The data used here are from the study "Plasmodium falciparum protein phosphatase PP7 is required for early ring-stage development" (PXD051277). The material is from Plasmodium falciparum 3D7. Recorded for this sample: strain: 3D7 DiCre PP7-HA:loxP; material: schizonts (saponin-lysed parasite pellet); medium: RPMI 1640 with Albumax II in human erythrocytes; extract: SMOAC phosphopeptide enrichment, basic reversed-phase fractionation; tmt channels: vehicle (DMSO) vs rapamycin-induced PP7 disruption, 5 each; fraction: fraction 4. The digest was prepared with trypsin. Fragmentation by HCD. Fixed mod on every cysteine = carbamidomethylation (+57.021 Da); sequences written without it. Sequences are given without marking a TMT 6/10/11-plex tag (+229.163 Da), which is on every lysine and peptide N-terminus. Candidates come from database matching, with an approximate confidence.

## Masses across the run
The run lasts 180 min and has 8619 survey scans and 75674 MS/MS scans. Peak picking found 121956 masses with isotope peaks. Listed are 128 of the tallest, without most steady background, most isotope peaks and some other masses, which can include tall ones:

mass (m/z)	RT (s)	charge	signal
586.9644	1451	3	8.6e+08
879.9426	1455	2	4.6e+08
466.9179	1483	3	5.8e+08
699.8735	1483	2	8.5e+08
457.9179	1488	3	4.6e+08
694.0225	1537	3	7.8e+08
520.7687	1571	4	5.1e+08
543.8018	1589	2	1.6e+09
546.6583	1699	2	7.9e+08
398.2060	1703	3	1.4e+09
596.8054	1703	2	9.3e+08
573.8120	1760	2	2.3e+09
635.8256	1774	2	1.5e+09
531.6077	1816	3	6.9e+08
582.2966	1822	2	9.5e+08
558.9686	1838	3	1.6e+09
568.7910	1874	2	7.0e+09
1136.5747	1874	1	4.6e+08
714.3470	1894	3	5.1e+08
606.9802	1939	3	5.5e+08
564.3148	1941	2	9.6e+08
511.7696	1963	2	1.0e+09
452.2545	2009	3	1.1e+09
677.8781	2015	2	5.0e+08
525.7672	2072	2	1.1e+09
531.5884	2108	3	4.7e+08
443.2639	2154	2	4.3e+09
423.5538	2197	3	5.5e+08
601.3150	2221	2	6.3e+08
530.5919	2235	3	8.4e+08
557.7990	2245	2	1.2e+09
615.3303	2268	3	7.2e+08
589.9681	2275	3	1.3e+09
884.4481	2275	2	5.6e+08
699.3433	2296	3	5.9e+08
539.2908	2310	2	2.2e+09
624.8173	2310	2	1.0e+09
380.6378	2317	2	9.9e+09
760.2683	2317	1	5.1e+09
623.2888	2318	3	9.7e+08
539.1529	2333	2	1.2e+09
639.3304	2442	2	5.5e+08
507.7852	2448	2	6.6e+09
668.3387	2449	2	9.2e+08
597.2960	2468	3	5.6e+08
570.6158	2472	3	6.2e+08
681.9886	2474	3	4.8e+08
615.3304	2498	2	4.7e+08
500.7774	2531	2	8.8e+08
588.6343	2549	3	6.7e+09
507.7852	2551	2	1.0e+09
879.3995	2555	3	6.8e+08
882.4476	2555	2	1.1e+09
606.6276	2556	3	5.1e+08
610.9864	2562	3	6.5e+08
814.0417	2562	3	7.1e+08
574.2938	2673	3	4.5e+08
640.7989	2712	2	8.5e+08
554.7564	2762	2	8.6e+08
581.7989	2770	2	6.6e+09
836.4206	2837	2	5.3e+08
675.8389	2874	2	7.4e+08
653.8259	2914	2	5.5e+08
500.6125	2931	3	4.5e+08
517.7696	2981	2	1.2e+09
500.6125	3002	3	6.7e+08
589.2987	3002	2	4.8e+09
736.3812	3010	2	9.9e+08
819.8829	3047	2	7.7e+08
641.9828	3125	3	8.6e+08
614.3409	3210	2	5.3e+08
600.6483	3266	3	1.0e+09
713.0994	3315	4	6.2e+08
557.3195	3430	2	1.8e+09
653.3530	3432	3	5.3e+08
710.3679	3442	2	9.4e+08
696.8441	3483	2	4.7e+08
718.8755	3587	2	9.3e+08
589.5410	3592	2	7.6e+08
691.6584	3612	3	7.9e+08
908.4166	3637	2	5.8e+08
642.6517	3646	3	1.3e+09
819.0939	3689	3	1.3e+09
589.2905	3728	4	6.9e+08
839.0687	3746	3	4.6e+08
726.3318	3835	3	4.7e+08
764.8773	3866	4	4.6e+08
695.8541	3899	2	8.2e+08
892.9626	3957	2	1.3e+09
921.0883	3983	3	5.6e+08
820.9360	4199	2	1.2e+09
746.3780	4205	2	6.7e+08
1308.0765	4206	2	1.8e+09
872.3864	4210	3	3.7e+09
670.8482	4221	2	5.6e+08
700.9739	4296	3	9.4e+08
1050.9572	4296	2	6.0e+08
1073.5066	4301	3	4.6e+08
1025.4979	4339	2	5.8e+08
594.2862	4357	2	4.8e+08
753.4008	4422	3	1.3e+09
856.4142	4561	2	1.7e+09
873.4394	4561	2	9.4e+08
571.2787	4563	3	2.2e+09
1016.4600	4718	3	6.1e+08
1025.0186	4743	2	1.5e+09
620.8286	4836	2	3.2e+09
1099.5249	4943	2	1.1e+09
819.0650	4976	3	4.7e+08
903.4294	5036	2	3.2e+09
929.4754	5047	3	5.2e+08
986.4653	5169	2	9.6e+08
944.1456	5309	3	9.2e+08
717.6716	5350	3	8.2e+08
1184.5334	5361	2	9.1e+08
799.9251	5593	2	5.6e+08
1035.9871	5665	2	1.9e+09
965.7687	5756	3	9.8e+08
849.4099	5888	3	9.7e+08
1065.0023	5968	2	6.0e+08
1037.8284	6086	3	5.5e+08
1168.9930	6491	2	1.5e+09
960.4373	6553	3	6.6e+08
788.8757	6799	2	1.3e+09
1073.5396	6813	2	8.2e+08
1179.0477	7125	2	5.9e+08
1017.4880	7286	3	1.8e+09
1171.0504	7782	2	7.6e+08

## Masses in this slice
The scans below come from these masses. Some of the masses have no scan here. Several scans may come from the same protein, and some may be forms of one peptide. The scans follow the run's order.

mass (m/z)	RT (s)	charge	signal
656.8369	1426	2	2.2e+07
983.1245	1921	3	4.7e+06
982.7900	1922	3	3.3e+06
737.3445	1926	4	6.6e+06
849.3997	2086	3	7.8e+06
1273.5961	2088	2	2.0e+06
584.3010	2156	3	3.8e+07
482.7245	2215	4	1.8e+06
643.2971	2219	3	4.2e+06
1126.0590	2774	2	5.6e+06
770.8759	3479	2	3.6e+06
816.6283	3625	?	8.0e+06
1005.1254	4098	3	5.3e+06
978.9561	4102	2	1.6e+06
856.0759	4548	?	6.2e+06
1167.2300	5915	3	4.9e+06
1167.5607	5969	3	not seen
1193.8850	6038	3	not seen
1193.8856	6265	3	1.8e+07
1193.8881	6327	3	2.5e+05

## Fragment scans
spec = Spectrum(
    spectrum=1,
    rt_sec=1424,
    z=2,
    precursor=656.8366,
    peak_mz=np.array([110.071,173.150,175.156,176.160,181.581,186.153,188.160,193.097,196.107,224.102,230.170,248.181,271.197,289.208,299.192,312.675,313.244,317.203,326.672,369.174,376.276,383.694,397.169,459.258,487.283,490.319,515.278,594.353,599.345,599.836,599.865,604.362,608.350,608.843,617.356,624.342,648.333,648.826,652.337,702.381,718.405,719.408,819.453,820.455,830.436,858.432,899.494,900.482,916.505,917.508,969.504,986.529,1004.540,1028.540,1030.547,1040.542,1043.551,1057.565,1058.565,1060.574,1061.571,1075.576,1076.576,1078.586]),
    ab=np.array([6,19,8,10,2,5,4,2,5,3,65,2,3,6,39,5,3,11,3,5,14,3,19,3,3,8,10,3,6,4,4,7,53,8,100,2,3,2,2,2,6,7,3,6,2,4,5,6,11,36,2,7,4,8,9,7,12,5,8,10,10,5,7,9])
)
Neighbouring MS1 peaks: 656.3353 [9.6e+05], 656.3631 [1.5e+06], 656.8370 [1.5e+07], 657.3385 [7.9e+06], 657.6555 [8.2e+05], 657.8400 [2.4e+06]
Peak labels:
y1 376.276
y2 490.319
y3 604.362
y4 718.405
y5 819.453
y6 916.505
b1 397.169
a1 369.174
cleaved tag 230.170
ID: S[+79.9663]PTNNNK (very likely)

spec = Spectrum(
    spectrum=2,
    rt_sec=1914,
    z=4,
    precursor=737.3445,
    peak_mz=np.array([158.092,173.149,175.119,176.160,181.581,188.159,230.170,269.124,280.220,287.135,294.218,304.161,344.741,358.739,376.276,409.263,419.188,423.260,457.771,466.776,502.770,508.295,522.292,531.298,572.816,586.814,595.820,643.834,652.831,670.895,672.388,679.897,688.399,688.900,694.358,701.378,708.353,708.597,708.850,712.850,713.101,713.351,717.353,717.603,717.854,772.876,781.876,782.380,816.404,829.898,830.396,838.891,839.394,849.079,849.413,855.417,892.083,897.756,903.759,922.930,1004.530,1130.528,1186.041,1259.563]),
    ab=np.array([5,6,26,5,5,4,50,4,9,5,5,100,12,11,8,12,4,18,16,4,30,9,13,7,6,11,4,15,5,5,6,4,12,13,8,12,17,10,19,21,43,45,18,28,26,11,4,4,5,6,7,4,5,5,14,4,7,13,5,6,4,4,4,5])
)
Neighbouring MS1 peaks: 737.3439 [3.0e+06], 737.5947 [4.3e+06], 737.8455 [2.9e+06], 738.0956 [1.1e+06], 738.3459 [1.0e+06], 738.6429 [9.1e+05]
Peak labels:
y1 175.119
y2 304.161
y3 419.188
y6 1004.530
y6^2 502.770
y12^2 838.891
b1^2 294.218
b2^2 358.739
b3^2 423.260
y1-17 158.092
y2-17 287.135
b4-98^2 457.771
b5-98^2 522.292
b6-98^2 586.814
b7-98^2 643.834
b8-98^2 708.353
b9-98^2 772.876
b10-98^2 829.898
b12-98^2 922.930
parent-98^4 712.850
int DNNK 701.378
cleaved tag 230.170
b8-98^2 isotope 708.850
parent-98^4 isotope 713.101
parent-98^4 2nd isotope 713.351
b10-98^2 isotope 830.396
y12^2 isotope 839.394
ID: KEES[+79.9663]EENEENADNNKDER (near certain)

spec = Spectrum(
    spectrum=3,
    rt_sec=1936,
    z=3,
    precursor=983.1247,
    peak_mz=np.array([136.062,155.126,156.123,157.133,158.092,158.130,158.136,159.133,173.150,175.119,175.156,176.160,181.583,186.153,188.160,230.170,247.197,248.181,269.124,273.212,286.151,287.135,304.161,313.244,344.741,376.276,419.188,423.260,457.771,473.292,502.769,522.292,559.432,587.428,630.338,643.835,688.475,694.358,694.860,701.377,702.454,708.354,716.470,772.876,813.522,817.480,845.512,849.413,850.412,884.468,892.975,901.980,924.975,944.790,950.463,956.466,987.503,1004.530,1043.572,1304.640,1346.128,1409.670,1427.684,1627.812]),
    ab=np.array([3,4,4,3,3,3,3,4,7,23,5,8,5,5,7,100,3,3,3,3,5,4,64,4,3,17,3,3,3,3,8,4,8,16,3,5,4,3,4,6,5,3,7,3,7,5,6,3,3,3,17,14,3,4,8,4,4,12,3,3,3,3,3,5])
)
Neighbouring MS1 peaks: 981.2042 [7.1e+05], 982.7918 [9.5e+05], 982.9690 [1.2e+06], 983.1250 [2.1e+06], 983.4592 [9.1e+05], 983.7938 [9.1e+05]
Peak labels:
y1 175.119
y2 304.161
y3 419.188
y6 1004.530
y6^2 502.769
y9 1304.640
b1 587.428
b2 716.470
b3 845.512
b3^2 423.260
y1-17 158.092
y2-18 286.151
y2-17 287.135
y6-17 987.503
b4-98^2 457.771
b5-98 1043.572
b5-98^2 522.292
b7-98^2 643.835
b8-98^2 708.354
b9-98^2 772.876
a1 559.432
a2 688.475
int DNNK 701.377
cleaved tag 230.170
ID: KEES[+79.9663]EENEENADNNKDER at M+1 (near certain)

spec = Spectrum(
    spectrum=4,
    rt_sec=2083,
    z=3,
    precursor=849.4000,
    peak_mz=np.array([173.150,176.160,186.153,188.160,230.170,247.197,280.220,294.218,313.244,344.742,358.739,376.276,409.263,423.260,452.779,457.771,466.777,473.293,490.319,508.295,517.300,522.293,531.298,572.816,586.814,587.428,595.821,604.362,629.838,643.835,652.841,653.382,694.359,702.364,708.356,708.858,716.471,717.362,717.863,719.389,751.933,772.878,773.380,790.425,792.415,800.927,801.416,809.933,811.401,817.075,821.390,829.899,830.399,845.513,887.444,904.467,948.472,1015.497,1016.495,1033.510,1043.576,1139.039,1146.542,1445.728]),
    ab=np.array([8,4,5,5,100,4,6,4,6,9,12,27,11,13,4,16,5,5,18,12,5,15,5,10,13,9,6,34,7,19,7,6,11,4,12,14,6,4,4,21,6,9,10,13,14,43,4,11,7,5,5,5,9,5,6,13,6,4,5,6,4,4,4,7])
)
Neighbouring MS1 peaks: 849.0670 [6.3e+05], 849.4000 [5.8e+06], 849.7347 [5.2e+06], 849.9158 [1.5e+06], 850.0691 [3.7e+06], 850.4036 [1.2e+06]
Relative to scan 2, the neutral mass is about 400.17 Da lighter. Shared peaks include that scan's b1^2, b2^2 and b3^2. Moved by the same mass: scan 2's y6 to 604.362 (y3 here).
Peak labels:
y1 376.276
y2 490.319
y3 604.362
y4 719.389
y5 790.425
y6 904.467
y7 1033.510
b1 587.428
b1^2 294.218
b2 716.471
b2^2 358.739
b3 845.513
b3^2 423.260
y2-17 473.293
y4-17 702.364
y6-17 887.444
y7-18 1015.497
b4-98^2 457.771
b5-98 1043.576
b5-98^2 522.293
b6-98^2 586.814
b7-98^2 643.835
b8-98^2 708.356
b9-98^2 772.878
b10-98^2 829.899
cleaved tag 230.170
b8-98^2 isotope 708.858
b9-98^2 isotope 773.380
b10-98^2 isotope 830.399
y7-18 isotope 1016.495
ID: KEES[+79.9663]EENEENADNNK (near certain)

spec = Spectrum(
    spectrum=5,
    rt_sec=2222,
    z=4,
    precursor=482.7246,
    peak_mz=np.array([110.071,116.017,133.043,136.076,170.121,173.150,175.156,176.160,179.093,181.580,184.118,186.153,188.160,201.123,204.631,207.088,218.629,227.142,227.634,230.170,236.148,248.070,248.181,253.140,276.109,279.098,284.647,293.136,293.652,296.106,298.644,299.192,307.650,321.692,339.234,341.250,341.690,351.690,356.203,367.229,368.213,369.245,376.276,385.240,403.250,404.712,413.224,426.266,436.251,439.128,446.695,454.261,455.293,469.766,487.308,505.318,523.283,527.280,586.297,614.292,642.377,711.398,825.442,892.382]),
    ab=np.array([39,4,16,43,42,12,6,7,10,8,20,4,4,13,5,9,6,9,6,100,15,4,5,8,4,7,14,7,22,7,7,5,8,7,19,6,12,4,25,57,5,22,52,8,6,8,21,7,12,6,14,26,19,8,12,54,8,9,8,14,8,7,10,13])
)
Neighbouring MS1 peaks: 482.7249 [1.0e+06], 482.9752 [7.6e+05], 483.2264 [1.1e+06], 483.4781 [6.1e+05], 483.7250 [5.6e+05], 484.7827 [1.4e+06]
Peak labels:
y1 376.276
y2 505.318
y3 642.377
y3^2 321.692
b1 367.229
b1^2 184.118
b2 454.261
b2^2 227.634
b3 614.292
b3^2 307.650
b5 892.382
b5^2 446.695
y2-18 487.308
y4-98 711.398
y4-98^2 356.203
y5-98 825.442
y5-98^2 413.224
y6-98^2 469.766
y7-98^2 527.280
b2-18 436.251
b2-18^2 218.629
b3-18^2 298.644
a1 339.234
a2 426.266
a3 586.297
int SC 248.070
int YD 279.098
int CYD 439.128
imm. H 110.071
imm. C(cam) 133.043
imm. Y 136.076
cleaved tag 230.170
ID: HSCYDINS[+79.9663]HEK (near certain)

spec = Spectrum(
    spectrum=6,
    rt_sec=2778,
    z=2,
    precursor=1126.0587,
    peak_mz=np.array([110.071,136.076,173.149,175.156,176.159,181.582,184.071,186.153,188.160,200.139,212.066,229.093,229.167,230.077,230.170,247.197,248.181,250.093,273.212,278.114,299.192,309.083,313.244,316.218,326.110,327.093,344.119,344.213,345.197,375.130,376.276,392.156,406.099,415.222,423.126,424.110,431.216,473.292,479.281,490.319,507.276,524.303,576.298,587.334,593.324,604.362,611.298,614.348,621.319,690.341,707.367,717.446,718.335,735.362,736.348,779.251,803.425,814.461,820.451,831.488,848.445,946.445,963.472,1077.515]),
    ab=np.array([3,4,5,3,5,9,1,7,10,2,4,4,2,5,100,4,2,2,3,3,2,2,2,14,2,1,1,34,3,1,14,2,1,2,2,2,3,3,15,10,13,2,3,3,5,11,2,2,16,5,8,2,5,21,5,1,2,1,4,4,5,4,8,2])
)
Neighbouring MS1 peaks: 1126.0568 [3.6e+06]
Peak labels:
y1 376.276
y2 490.319
y3 604.362
y4 717.446
y5 831.488
b1 344.213
b2 507.276
b3 621.319
b4 735.362
b5 848.445
b6 963.472
b7 1077.515
y2-17 473.292
y3-17 587.334
y5-17 814.461
b4-17 718.335
b6-17 946.445
a1 316.218
a2 479.281
a3 593.324
a4 707.367
a5 820.451
int NN 229.093
int DN 230.077
int YN 278.114
int DNN 344.119
int YNN 392.156
imm. Y 136.076
cleaved tag 230.170
ID: NYNNIDNNNDNINNK (near certain)

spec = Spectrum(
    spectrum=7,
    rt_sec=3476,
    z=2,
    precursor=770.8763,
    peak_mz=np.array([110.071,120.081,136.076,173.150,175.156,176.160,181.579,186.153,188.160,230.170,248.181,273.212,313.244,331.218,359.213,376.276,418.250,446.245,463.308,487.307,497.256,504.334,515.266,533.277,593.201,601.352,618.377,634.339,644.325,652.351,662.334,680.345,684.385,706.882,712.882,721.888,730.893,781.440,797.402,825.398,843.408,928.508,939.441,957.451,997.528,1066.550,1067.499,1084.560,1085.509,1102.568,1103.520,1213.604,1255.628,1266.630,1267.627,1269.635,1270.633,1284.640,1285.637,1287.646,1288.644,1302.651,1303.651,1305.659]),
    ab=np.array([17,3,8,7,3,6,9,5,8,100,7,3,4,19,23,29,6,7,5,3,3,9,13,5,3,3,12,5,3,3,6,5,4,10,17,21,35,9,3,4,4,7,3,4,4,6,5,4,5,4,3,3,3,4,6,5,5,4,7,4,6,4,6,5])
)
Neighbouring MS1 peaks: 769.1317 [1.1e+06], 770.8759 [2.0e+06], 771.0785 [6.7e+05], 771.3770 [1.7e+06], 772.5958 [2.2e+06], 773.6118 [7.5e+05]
Peak labels:
y1 376.276
y2 504.334
y3 618.377
y4 781.440
y5 928.508
b1 359.213
b2 446.245
y2-17 487.307
y3-17 601.352
y6-98 997.528
y7-98 1084.560
b3-98 515.266
b4-98 662.334
b5-98 825.398
b6-98 939.441
b7-98 1067.499
a1 331.218
a2 418.250
parent-98^2 721.888
imm. F 120.081
imm. Y 136.076
cleaved tag 230.170
ID: ESS[+79.9663]FYNQK (near certain)

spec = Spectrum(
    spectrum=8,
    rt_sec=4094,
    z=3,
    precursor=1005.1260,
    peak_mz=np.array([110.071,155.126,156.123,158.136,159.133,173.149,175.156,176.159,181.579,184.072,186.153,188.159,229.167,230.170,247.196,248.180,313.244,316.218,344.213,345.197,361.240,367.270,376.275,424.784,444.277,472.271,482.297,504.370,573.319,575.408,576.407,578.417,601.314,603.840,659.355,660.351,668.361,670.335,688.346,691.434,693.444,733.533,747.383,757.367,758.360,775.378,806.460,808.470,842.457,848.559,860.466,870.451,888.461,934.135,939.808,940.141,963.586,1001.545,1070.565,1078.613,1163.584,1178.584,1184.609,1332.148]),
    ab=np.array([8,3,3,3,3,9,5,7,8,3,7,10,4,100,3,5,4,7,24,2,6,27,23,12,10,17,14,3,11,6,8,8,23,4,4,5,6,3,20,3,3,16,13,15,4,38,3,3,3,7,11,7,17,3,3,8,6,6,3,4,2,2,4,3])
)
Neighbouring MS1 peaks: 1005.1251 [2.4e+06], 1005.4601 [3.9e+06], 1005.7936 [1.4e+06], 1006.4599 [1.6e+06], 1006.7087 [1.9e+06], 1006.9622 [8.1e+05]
Peak labels:
y1 376.275
y2 733.533
y2^2 367.270
y3 848.559
y3^2 424.784
y4 963.586
y4^2 482.297
y5 1078.613
y6^2 603.840
y7^2 668.361
b1 344.213
b2 472.271
b3 601.314
b4 688.346
b5 775.378
b6 888.461
b7 1001.545
y7-18^2 659.355
b4-18 670.335
b5-18 757.367
b6-18 870.451
b8-98 1070.565
b9-98 1184.609
a1 316.218
a2 444.277
a3 573.319
a4 660.351
a5 747.383
a6 860.466
cleaved tag 230.170
ID: NQESSILS[+79.9663]NS[+79.9663]NDEQDDDKK (near certain)

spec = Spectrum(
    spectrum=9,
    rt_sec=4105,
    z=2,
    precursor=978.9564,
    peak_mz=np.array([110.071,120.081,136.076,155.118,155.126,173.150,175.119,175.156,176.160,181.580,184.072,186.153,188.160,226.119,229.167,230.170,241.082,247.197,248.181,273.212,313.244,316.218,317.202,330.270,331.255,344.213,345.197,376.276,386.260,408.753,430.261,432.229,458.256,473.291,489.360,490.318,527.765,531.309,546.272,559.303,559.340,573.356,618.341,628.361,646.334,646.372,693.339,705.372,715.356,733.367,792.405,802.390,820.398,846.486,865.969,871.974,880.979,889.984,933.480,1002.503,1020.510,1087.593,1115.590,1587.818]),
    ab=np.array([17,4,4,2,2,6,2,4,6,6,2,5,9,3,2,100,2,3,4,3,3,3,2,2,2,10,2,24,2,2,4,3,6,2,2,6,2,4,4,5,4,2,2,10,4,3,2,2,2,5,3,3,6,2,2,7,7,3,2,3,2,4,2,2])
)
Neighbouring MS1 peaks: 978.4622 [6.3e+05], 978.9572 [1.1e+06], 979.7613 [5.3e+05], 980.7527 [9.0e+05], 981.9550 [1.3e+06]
Peak labels:
y1 376.276
y2 490.318
b1 344.213
b2 458.256
b3 559.303
b4 646.334
b5 733.367
b6 820.398
b7 933.480
y2-17 473.291
y3-98 559.340
y4-98 646.372
b5-18 715.356
b6-18 802.390
b8-98 1002.503
b9-98 1115.590
a1 316.218
a2 430.261
a3 531.309
a4 618.341
a5 705.372
a6 792.405
cleaved tag 230.170
ID: NNTSSSIS[+79.9663]ISS[+79.9663]NK (toss-up) or NNTSSSIS[+79.9663]IS[+79.9663]SNK (long shot) or NNTSSSISIS[+79.9663]S[+79.9663]NK (long shot)

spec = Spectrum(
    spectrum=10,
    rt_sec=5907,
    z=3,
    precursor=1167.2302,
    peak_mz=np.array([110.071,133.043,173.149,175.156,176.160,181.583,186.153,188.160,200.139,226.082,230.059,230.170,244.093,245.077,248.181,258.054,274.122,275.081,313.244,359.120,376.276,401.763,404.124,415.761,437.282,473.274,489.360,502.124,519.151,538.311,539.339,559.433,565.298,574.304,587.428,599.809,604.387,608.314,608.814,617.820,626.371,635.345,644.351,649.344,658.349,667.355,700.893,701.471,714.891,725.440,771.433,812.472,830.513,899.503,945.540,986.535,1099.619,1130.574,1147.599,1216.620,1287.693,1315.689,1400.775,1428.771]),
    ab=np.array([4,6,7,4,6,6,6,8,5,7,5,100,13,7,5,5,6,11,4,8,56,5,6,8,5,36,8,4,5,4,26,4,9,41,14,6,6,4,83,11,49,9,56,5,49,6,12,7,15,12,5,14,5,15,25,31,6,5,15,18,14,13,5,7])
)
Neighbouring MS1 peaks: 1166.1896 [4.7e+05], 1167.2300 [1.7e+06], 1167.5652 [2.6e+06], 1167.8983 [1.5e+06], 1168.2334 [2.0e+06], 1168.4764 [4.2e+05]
Peak labels:
y1 376.276
y2 539.339
y3 626.371
y4 725.440
y5 812.472
y6 899.503
y7 986.535
y8 1099.619
b1 587.428
b2 701.471
b3 830.513
b3^2 415.761
b4 945.540
b4^2 473.274
b6 1147.599
b6^2 574.304
b6-17 1130.574
b6-18^2 565.298
b7-98 1216.620
b7-98^2 608.814
b8-98 1315.689
b8-98^2 658.349
b9-98 1428.771
b9-98^2 714.891
b10-98^2 771.433
a1 559.433
int NE-18 226.082
int NE 244.093
int ED 245.077
int LC 274.122
int CN 275.081
int NED 359.120
int CNE 404.124
int CNED 519.151
imm. C(cam) 133.043
cleaved tag 230.170
ID: KNEDSDS[+79.9663]VILCNEDENISSSVSYK (near certain)

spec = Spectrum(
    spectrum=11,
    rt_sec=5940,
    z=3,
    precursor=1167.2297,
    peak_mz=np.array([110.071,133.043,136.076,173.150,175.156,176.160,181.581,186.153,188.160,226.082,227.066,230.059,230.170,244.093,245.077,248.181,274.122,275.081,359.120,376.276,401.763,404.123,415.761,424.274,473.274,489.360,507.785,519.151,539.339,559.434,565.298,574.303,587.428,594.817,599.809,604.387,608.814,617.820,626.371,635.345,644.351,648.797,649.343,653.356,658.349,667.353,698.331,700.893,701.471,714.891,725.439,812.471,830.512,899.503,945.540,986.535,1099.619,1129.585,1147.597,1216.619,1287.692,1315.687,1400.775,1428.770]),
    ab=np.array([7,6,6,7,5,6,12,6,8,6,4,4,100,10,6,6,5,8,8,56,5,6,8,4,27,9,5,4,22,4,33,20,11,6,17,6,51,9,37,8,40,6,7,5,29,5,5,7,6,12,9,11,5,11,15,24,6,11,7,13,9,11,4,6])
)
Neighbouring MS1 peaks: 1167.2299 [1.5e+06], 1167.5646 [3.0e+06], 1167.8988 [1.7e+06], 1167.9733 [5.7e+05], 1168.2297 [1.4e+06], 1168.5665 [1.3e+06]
The same precursor as scan 10. Recurring here: that scan's y1, y2, y3, y4, y5, y6, y7 and y8.
Peak labels:
y1 376.276
y2 539.339
y3 626.371
y4 725.439
y5 812.471
y6 899.503
y7 986.535
y8 1099.619
b1 587.428
b2 701.471
b3 830.512
b3^2 415.761
b4 945.540
b4^2 473.274
b6 1147.597
b6^2 574.303
b5-18^2 507.785
b6-18 1129.585
b6-18^2 565.298
b7-98 1216.619
b7-98^2 608.814
b7-18^2 648.797
b8-98 1315.687
b8-98^2 658.349
b8-18^2 698.331
b9-98 1428.770
b9-98^2 714.891
a1 559.434
int NE-18 226.082
int ED-18 227.066
int NE 244.093
int ED 245.077
int LC 274.122
int CN 275.081
int NED 359.120
int CNE 404.123
int CNED 519.151
imm. C(cam) 133.043
imm. Y 136.076
cleaved tag 230.170
ID: KNEDSDS[+79.9663]VILCNEDENISSSVSYK (likely) or KNEDS[+79.9663]DSVILCNEDENISSSVSYK (long shot)

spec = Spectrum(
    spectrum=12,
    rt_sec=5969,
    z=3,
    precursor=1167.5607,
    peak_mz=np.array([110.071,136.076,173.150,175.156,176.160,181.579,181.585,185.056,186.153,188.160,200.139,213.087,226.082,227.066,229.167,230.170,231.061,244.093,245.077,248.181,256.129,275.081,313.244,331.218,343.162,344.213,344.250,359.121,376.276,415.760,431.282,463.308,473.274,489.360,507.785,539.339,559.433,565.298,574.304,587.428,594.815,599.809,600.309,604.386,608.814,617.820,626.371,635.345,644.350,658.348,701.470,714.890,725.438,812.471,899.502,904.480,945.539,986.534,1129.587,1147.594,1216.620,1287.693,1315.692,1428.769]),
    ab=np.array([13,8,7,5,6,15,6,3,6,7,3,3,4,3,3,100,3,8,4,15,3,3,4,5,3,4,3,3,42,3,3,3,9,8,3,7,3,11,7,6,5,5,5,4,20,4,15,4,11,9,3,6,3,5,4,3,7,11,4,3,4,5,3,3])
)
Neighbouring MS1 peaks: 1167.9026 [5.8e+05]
Peak labels:
y1 376.276
y2 539.339
y3 626.371
y4 725.438
y5 812.471
y6 899.502
y7 986.534
b1 587.428
b2 701.470
b3^2 415.760
b4 945.539
b4^2 473.274
b6 1147.594
b6^2 574.304
b5-18^2 507.785
b6-18 1129.587
b6-18^2 565.298
b7-98 1216.620
b7-98^2 608.814
b8-98 1315.692
b8-98^2 658.348
b9-98 1428.769
b9-98^2 714.890
a1 559.433
int NE-18 226.082
int ED-18 227.066
int NE 244.093
int ED 245.077
int CN 275.081
int NED 359.121
imm. Y 136.076
cleaved tag 230.170
ID: KNEDSDS[+79.9663]VILCNEDENISSSVSYK at M+1 (toss-up) or KNEDS[+79.9663]DSVILCNEDENISSSVSYK at M+1 (long shot) or KNEDSDS[+79.9663]VILCN[+0.9840]EDENISSSVSYK (long shot) or KNEDSDS[+79.9663]VILCNEDEN[+0.9840]ISSSVSYK (long shot)

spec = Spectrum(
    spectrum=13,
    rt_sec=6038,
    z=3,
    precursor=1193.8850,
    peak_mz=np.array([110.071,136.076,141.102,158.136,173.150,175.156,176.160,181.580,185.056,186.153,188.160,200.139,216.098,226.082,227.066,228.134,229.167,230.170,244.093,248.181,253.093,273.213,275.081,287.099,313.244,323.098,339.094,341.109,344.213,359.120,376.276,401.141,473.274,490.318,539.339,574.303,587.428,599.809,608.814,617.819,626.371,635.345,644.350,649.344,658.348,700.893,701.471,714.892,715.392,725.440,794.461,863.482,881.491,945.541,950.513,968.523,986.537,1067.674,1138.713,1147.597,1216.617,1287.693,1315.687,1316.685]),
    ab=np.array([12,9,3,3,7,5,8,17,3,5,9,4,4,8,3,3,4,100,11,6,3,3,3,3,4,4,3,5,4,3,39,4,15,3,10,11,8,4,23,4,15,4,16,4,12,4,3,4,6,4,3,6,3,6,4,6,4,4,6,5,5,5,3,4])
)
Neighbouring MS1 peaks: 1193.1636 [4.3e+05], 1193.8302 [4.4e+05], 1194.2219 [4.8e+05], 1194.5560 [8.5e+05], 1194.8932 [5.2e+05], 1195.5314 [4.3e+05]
Relative to scan 10, this peptide measures about 79.96 Da heavier. The peaks in common include that scan's b4, b4^2, b6, b6^2, y1, y2, y3 and y4.
Peak labels:
y1 376.276
y2 539.339
y3 626.371
y4 725.440
b1 587.428
b2 701.471
b4 945.541
b4^2 473.274
b6 1147.597
b6^2 574.303
y5-98 794.461
y6-98 881.491
y7-98 968.523
b7-98 1216.617
b7-98^2 608.814
b8-98 1315.687
b8-98^2 658.348
b9-98^2 714.892
int NED-18 341.109
int NED 359.120
imm. Y 136.076
cleaved tag 230.170
b9-98^2 isotope 715.392
b8-98 isotope 1316.685
ID: KNEDSDS[+79.9663]VILCNEDENISSS[+79.9663]VSYK (likely) or KNEDSDS[+79.9663]VILCNEDENISS[+79.9663]SVSYK (long shot) or KNEDSDS[+79.9663]VILCNEDENIS[+79.9663]SSVSYK (long shot)

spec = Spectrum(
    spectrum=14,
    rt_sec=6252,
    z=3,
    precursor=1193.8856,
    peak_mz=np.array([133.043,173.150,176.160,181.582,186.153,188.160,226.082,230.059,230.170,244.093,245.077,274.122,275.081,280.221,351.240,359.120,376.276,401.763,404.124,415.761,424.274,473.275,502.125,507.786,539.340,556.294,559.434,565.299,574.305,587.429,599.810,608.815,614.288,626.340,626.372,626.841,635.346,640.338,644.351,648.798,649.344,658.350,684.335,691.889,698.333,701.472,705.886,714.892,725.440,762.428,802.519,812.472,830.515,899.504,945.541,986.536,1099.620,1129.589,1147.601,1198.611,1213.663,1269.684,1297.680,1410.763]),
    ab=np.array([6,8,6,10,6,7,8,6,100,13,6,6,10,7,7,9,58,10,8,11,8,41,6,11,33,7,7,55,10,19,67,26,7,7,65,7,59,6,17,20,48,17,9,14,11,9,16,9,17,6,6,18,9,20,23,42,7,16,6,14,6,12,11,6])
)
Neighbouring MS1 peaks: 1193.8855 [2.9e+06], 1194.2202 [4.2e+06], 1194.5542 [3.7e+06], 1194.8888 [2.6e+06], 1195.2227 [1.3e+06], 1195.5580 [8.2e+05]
Compared with scan 10, the neutral mass is about 79.97 Da heavier. Recurring here: that scan's y1, y2, y3, y4, y5, y6, y7 and y8. Moved by the same mass, divided by the ion's charge: scan 10's b6^2 to 614.288.
Peak labels:
y1 376.276
y2 539.340
y3 626.372
y4 725.440
y5 812.472
y6 899.504
y7 986.536
y8 1099.620
y9 1213.663
b1 587.429
b2 701.472
b2^2 351.240
b3 830.515
b3^2 415.761
b4 945.541
b4^2 473.275
b6^2 614.288
b5-98^2 507.786
b6-98 1129.589
b6-98^2 565.299
b7-98^2 648.798
b8-98^2 698.333
a1 559.434
a3 802.519
int NE-18 226.082
int NE 244.093
int ED 245.077
int LC 274.122
int CN 275.081
int NED 359.120
int CNE 404.124
imm. C(cam) 133.043
cleaved tag 230.170
ID: KNEDS[+79.9663]DS[+79.9663]VILCNEDENISSSVSYK (near certain)

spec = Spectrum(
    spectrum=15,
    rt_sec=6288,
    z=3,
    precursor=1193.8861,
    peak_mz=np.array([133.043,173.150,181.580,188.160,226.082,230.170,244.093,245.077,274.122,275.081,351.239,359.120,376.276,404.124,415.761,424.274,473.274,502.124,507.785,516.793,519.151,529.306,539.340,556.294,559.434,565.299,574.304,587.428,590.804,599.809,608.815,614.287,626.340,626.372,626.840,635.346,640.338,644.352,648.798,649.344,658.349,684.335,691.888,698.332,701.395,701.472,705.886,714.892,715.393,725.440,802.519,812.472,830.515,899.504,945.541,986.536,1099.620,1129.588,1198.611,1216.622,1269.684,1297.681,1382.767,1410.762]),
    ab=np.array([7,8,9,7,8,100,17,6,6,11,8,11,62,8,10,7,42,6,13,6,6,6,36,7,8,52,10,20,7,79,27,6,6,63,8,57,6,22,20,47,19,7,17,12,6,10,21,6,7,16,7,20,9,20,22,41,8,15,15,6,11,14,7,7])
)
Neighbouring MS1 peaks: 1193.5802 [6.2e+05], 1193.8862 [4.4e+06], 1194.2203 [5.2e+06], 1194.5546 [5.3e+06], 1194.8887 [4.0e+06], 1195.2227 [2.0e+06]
The same precursor as scan 14. Shared peaks include scan 14's y1, y2, y3, y4, y5, y6, y7 and y8.
Peak labels:
y1 376.276
y2 539.340
y3 626.372
y4 725.440
y5 812.472
y6 899.504
y7 986.536
y8 1099.620
b1 587.428
b2 701.472
b2^2 351.239
b3 830.515
b3^2 415.761
b4 945.541
b4^2 473.274
b6^2 614.287
b5-98^2 507.785
b6-98 1129.588
b6-98^2 565.299
b7-98^2 648.798
b8-98^2 698.332
a1 559.434
a3 802.519
int NE-18 226.082
int NE 244.093
int ED 245.077
int LC 274.122
int CN 275.081
int NED 359.120
int CNE 404.124
int CNED 519.151
imm. C(cam) 133.043
cleaved tag 230.170
ID: KNEDS[+79.9663]DS[+79.9663]VILCNEDENISSSVSYK (very likely) or KNEDS[+79.9663]DSVILCNEDENIS[+79.9663]SSVSYK (long shot)

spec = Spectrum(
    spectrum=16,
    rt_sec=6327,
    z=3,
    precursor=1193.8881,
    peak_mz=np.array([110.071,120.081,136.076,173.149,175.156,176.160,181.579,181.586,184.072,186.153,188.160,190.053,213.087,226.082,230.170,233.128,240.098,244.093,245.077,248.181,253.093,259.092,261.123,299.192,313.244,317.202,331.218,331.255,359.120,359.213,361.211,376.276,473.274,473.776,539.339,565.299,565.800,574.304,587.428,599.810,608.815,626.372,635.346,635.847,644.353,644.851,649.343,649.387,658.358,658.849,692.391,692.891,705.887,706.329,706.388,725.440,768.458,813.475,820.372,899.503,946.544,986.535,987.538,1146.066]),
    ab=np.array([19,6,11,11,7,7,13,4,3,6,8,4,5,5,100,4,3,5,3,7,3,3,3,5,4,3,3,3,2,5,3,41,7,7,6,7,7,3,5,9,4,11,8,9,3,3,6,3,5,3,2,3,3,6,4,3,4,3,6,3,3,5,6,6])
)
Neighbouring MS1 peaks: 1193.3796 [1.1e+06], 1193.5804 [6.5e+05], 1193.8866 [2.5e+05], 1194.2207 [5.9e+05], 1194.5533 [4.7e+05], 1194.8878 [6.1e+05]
Peak labels:
y1 376.276
y2 539.339
y3 626.372
y4 725.440
y6 899.503
b1 587.428
b4^2 473.274
b6-98^2 565.299
b7-98^2 608.815
int NED 359.120
imm. Y 136.076
cleaved tag 230.170
b4^2 isotope 473.776
b6-98^2 isotope 565.800
ID: KNEDS[+79.9663]DSVILCNEDENIS[+79.9663]SSVSYK (toss-up) or KNEDSDS[+79.9663]VILCNEDENIS[+79.9663]SSVSYK (long shot) or KNEDS[+79.9663]DS[+79.9663]VILCNEDENISSSVSYK (long shot)

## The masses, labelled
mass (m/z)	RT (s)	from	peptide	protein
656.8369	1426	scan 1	S[+79.9663]PTNNNK	Ubiquitin carboxyl-terminal hydrolase, putative (Q8IBJ1)
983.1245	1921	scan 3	KEES[+79.9663]EENEENADNNKDER at M+1	Ubiquitin carboxyl-terminal hydrolase, putative (Q8IBJ1)
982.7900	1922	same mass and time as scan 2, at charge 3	KEES[+79.9663]EENEENADNNKDER	Ubiquitin carboxyl-terminal hydrolase, putative (Q8IBJ1)
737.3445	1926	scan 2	KEES[+79.9663]EENEENADNNKDER	Ubiquitin carboxyl-terminal hydrolase, putative (Q8IBJ1)
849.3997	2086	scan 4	KEES[+79.9663]EENEENADNNK	Ubiquitin carboxyl-terminal hydrolase, putative (Q8IBJ1)
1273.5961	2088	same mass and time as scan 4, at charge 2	KEES[+79.9663]EENEENADNNK	Ubiquitin carboxyl-terminal hydrolase, putative (Q8IBJ1)
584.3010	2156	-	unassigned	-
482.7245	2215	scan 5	HSCYDINS[+79.9663]HEK	Ubiquitin carboxyl-terminal hydrolase, putative (Q8IBJ1)
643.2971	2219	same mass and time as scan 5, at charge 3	HSCYDINS[+79.9663]HEK	Ubiquitin carboxyl-terminal hydrolase, putative (Q8IBJ1)
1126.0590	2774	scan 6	NYNNIDNNNDNINNK	Ubiquitin carboxyl-terminal hydrolase, putative (Q8IBJ1)
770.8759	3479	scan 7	ESS[+79.9663]FYNQK	Ubiquitin carboxyl-terminal hydrolase, putative (Q8IBJ1)
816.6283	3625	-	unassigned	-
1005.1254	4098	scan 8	NQESSILS[+79.9663]NS[+79.9663]NDEQDDDKK	Ubiquitin carboxyl-terminal hydrolase, putative (Q8IBJ1)
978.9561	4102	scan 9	NNTSSSIS[+79.9663]ISS[+79.9663]NK (site uncertain)	Ubiquitin carboxyl-terminal hydrolase, putative (Q8IBJ1)
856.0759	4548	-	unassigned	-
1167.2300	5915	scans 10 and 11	KNEDSDS[+79.9663]VILCNEDENISSSVSYK	Ubiquitin carboxyl-terminal hydrolase, putative (Q8IBJ1)
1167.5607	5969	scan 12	KNEDSDS[+79.9663]VILCNEDENISSSVSYK at M+1 (modification uncertain)	Ubiquitin carboxyl-terminal hydrolase, putative (Q8IBJ1)
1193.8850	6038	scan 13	KNEDSDS[+79.9663]VILCNEDENISSS[+79.9663]VSYK (site uncertain)	Ubiquitin carboxyl-terminal hydrolase, putative (Q8IBJ1)
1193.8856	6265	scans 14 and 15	KNEDS[+79.9663]DS[+79.9663]VILCNEDENISSSVSYK	Ubiquitin carboxyl-terminal hydrolase, putative (Q8IBJ1)
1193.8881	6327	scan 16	KNEDS[+79.9663]DSVILCNEDENIS[+79.9663]SSVSYK (site uncertain)	Ubiquitin carboxyl-terminal hydrolase, putative (Q8IBJ1)

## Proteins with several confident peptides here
- Scans 1, 2, 3, 4, 5, 6, 7, 8, 9, 10, 11, 12, 13, 14, 15 and 16: 9 peptides of Ubiquitin carboxyl-terminal hydrolase, putative (PF3D7_0726500, Q8IBJ1). These scans cover residues 1356-1375, 1384-1412, 1671-1685, 2075-2098, 2183-2190 and 2438-2456 of its 3183 residues.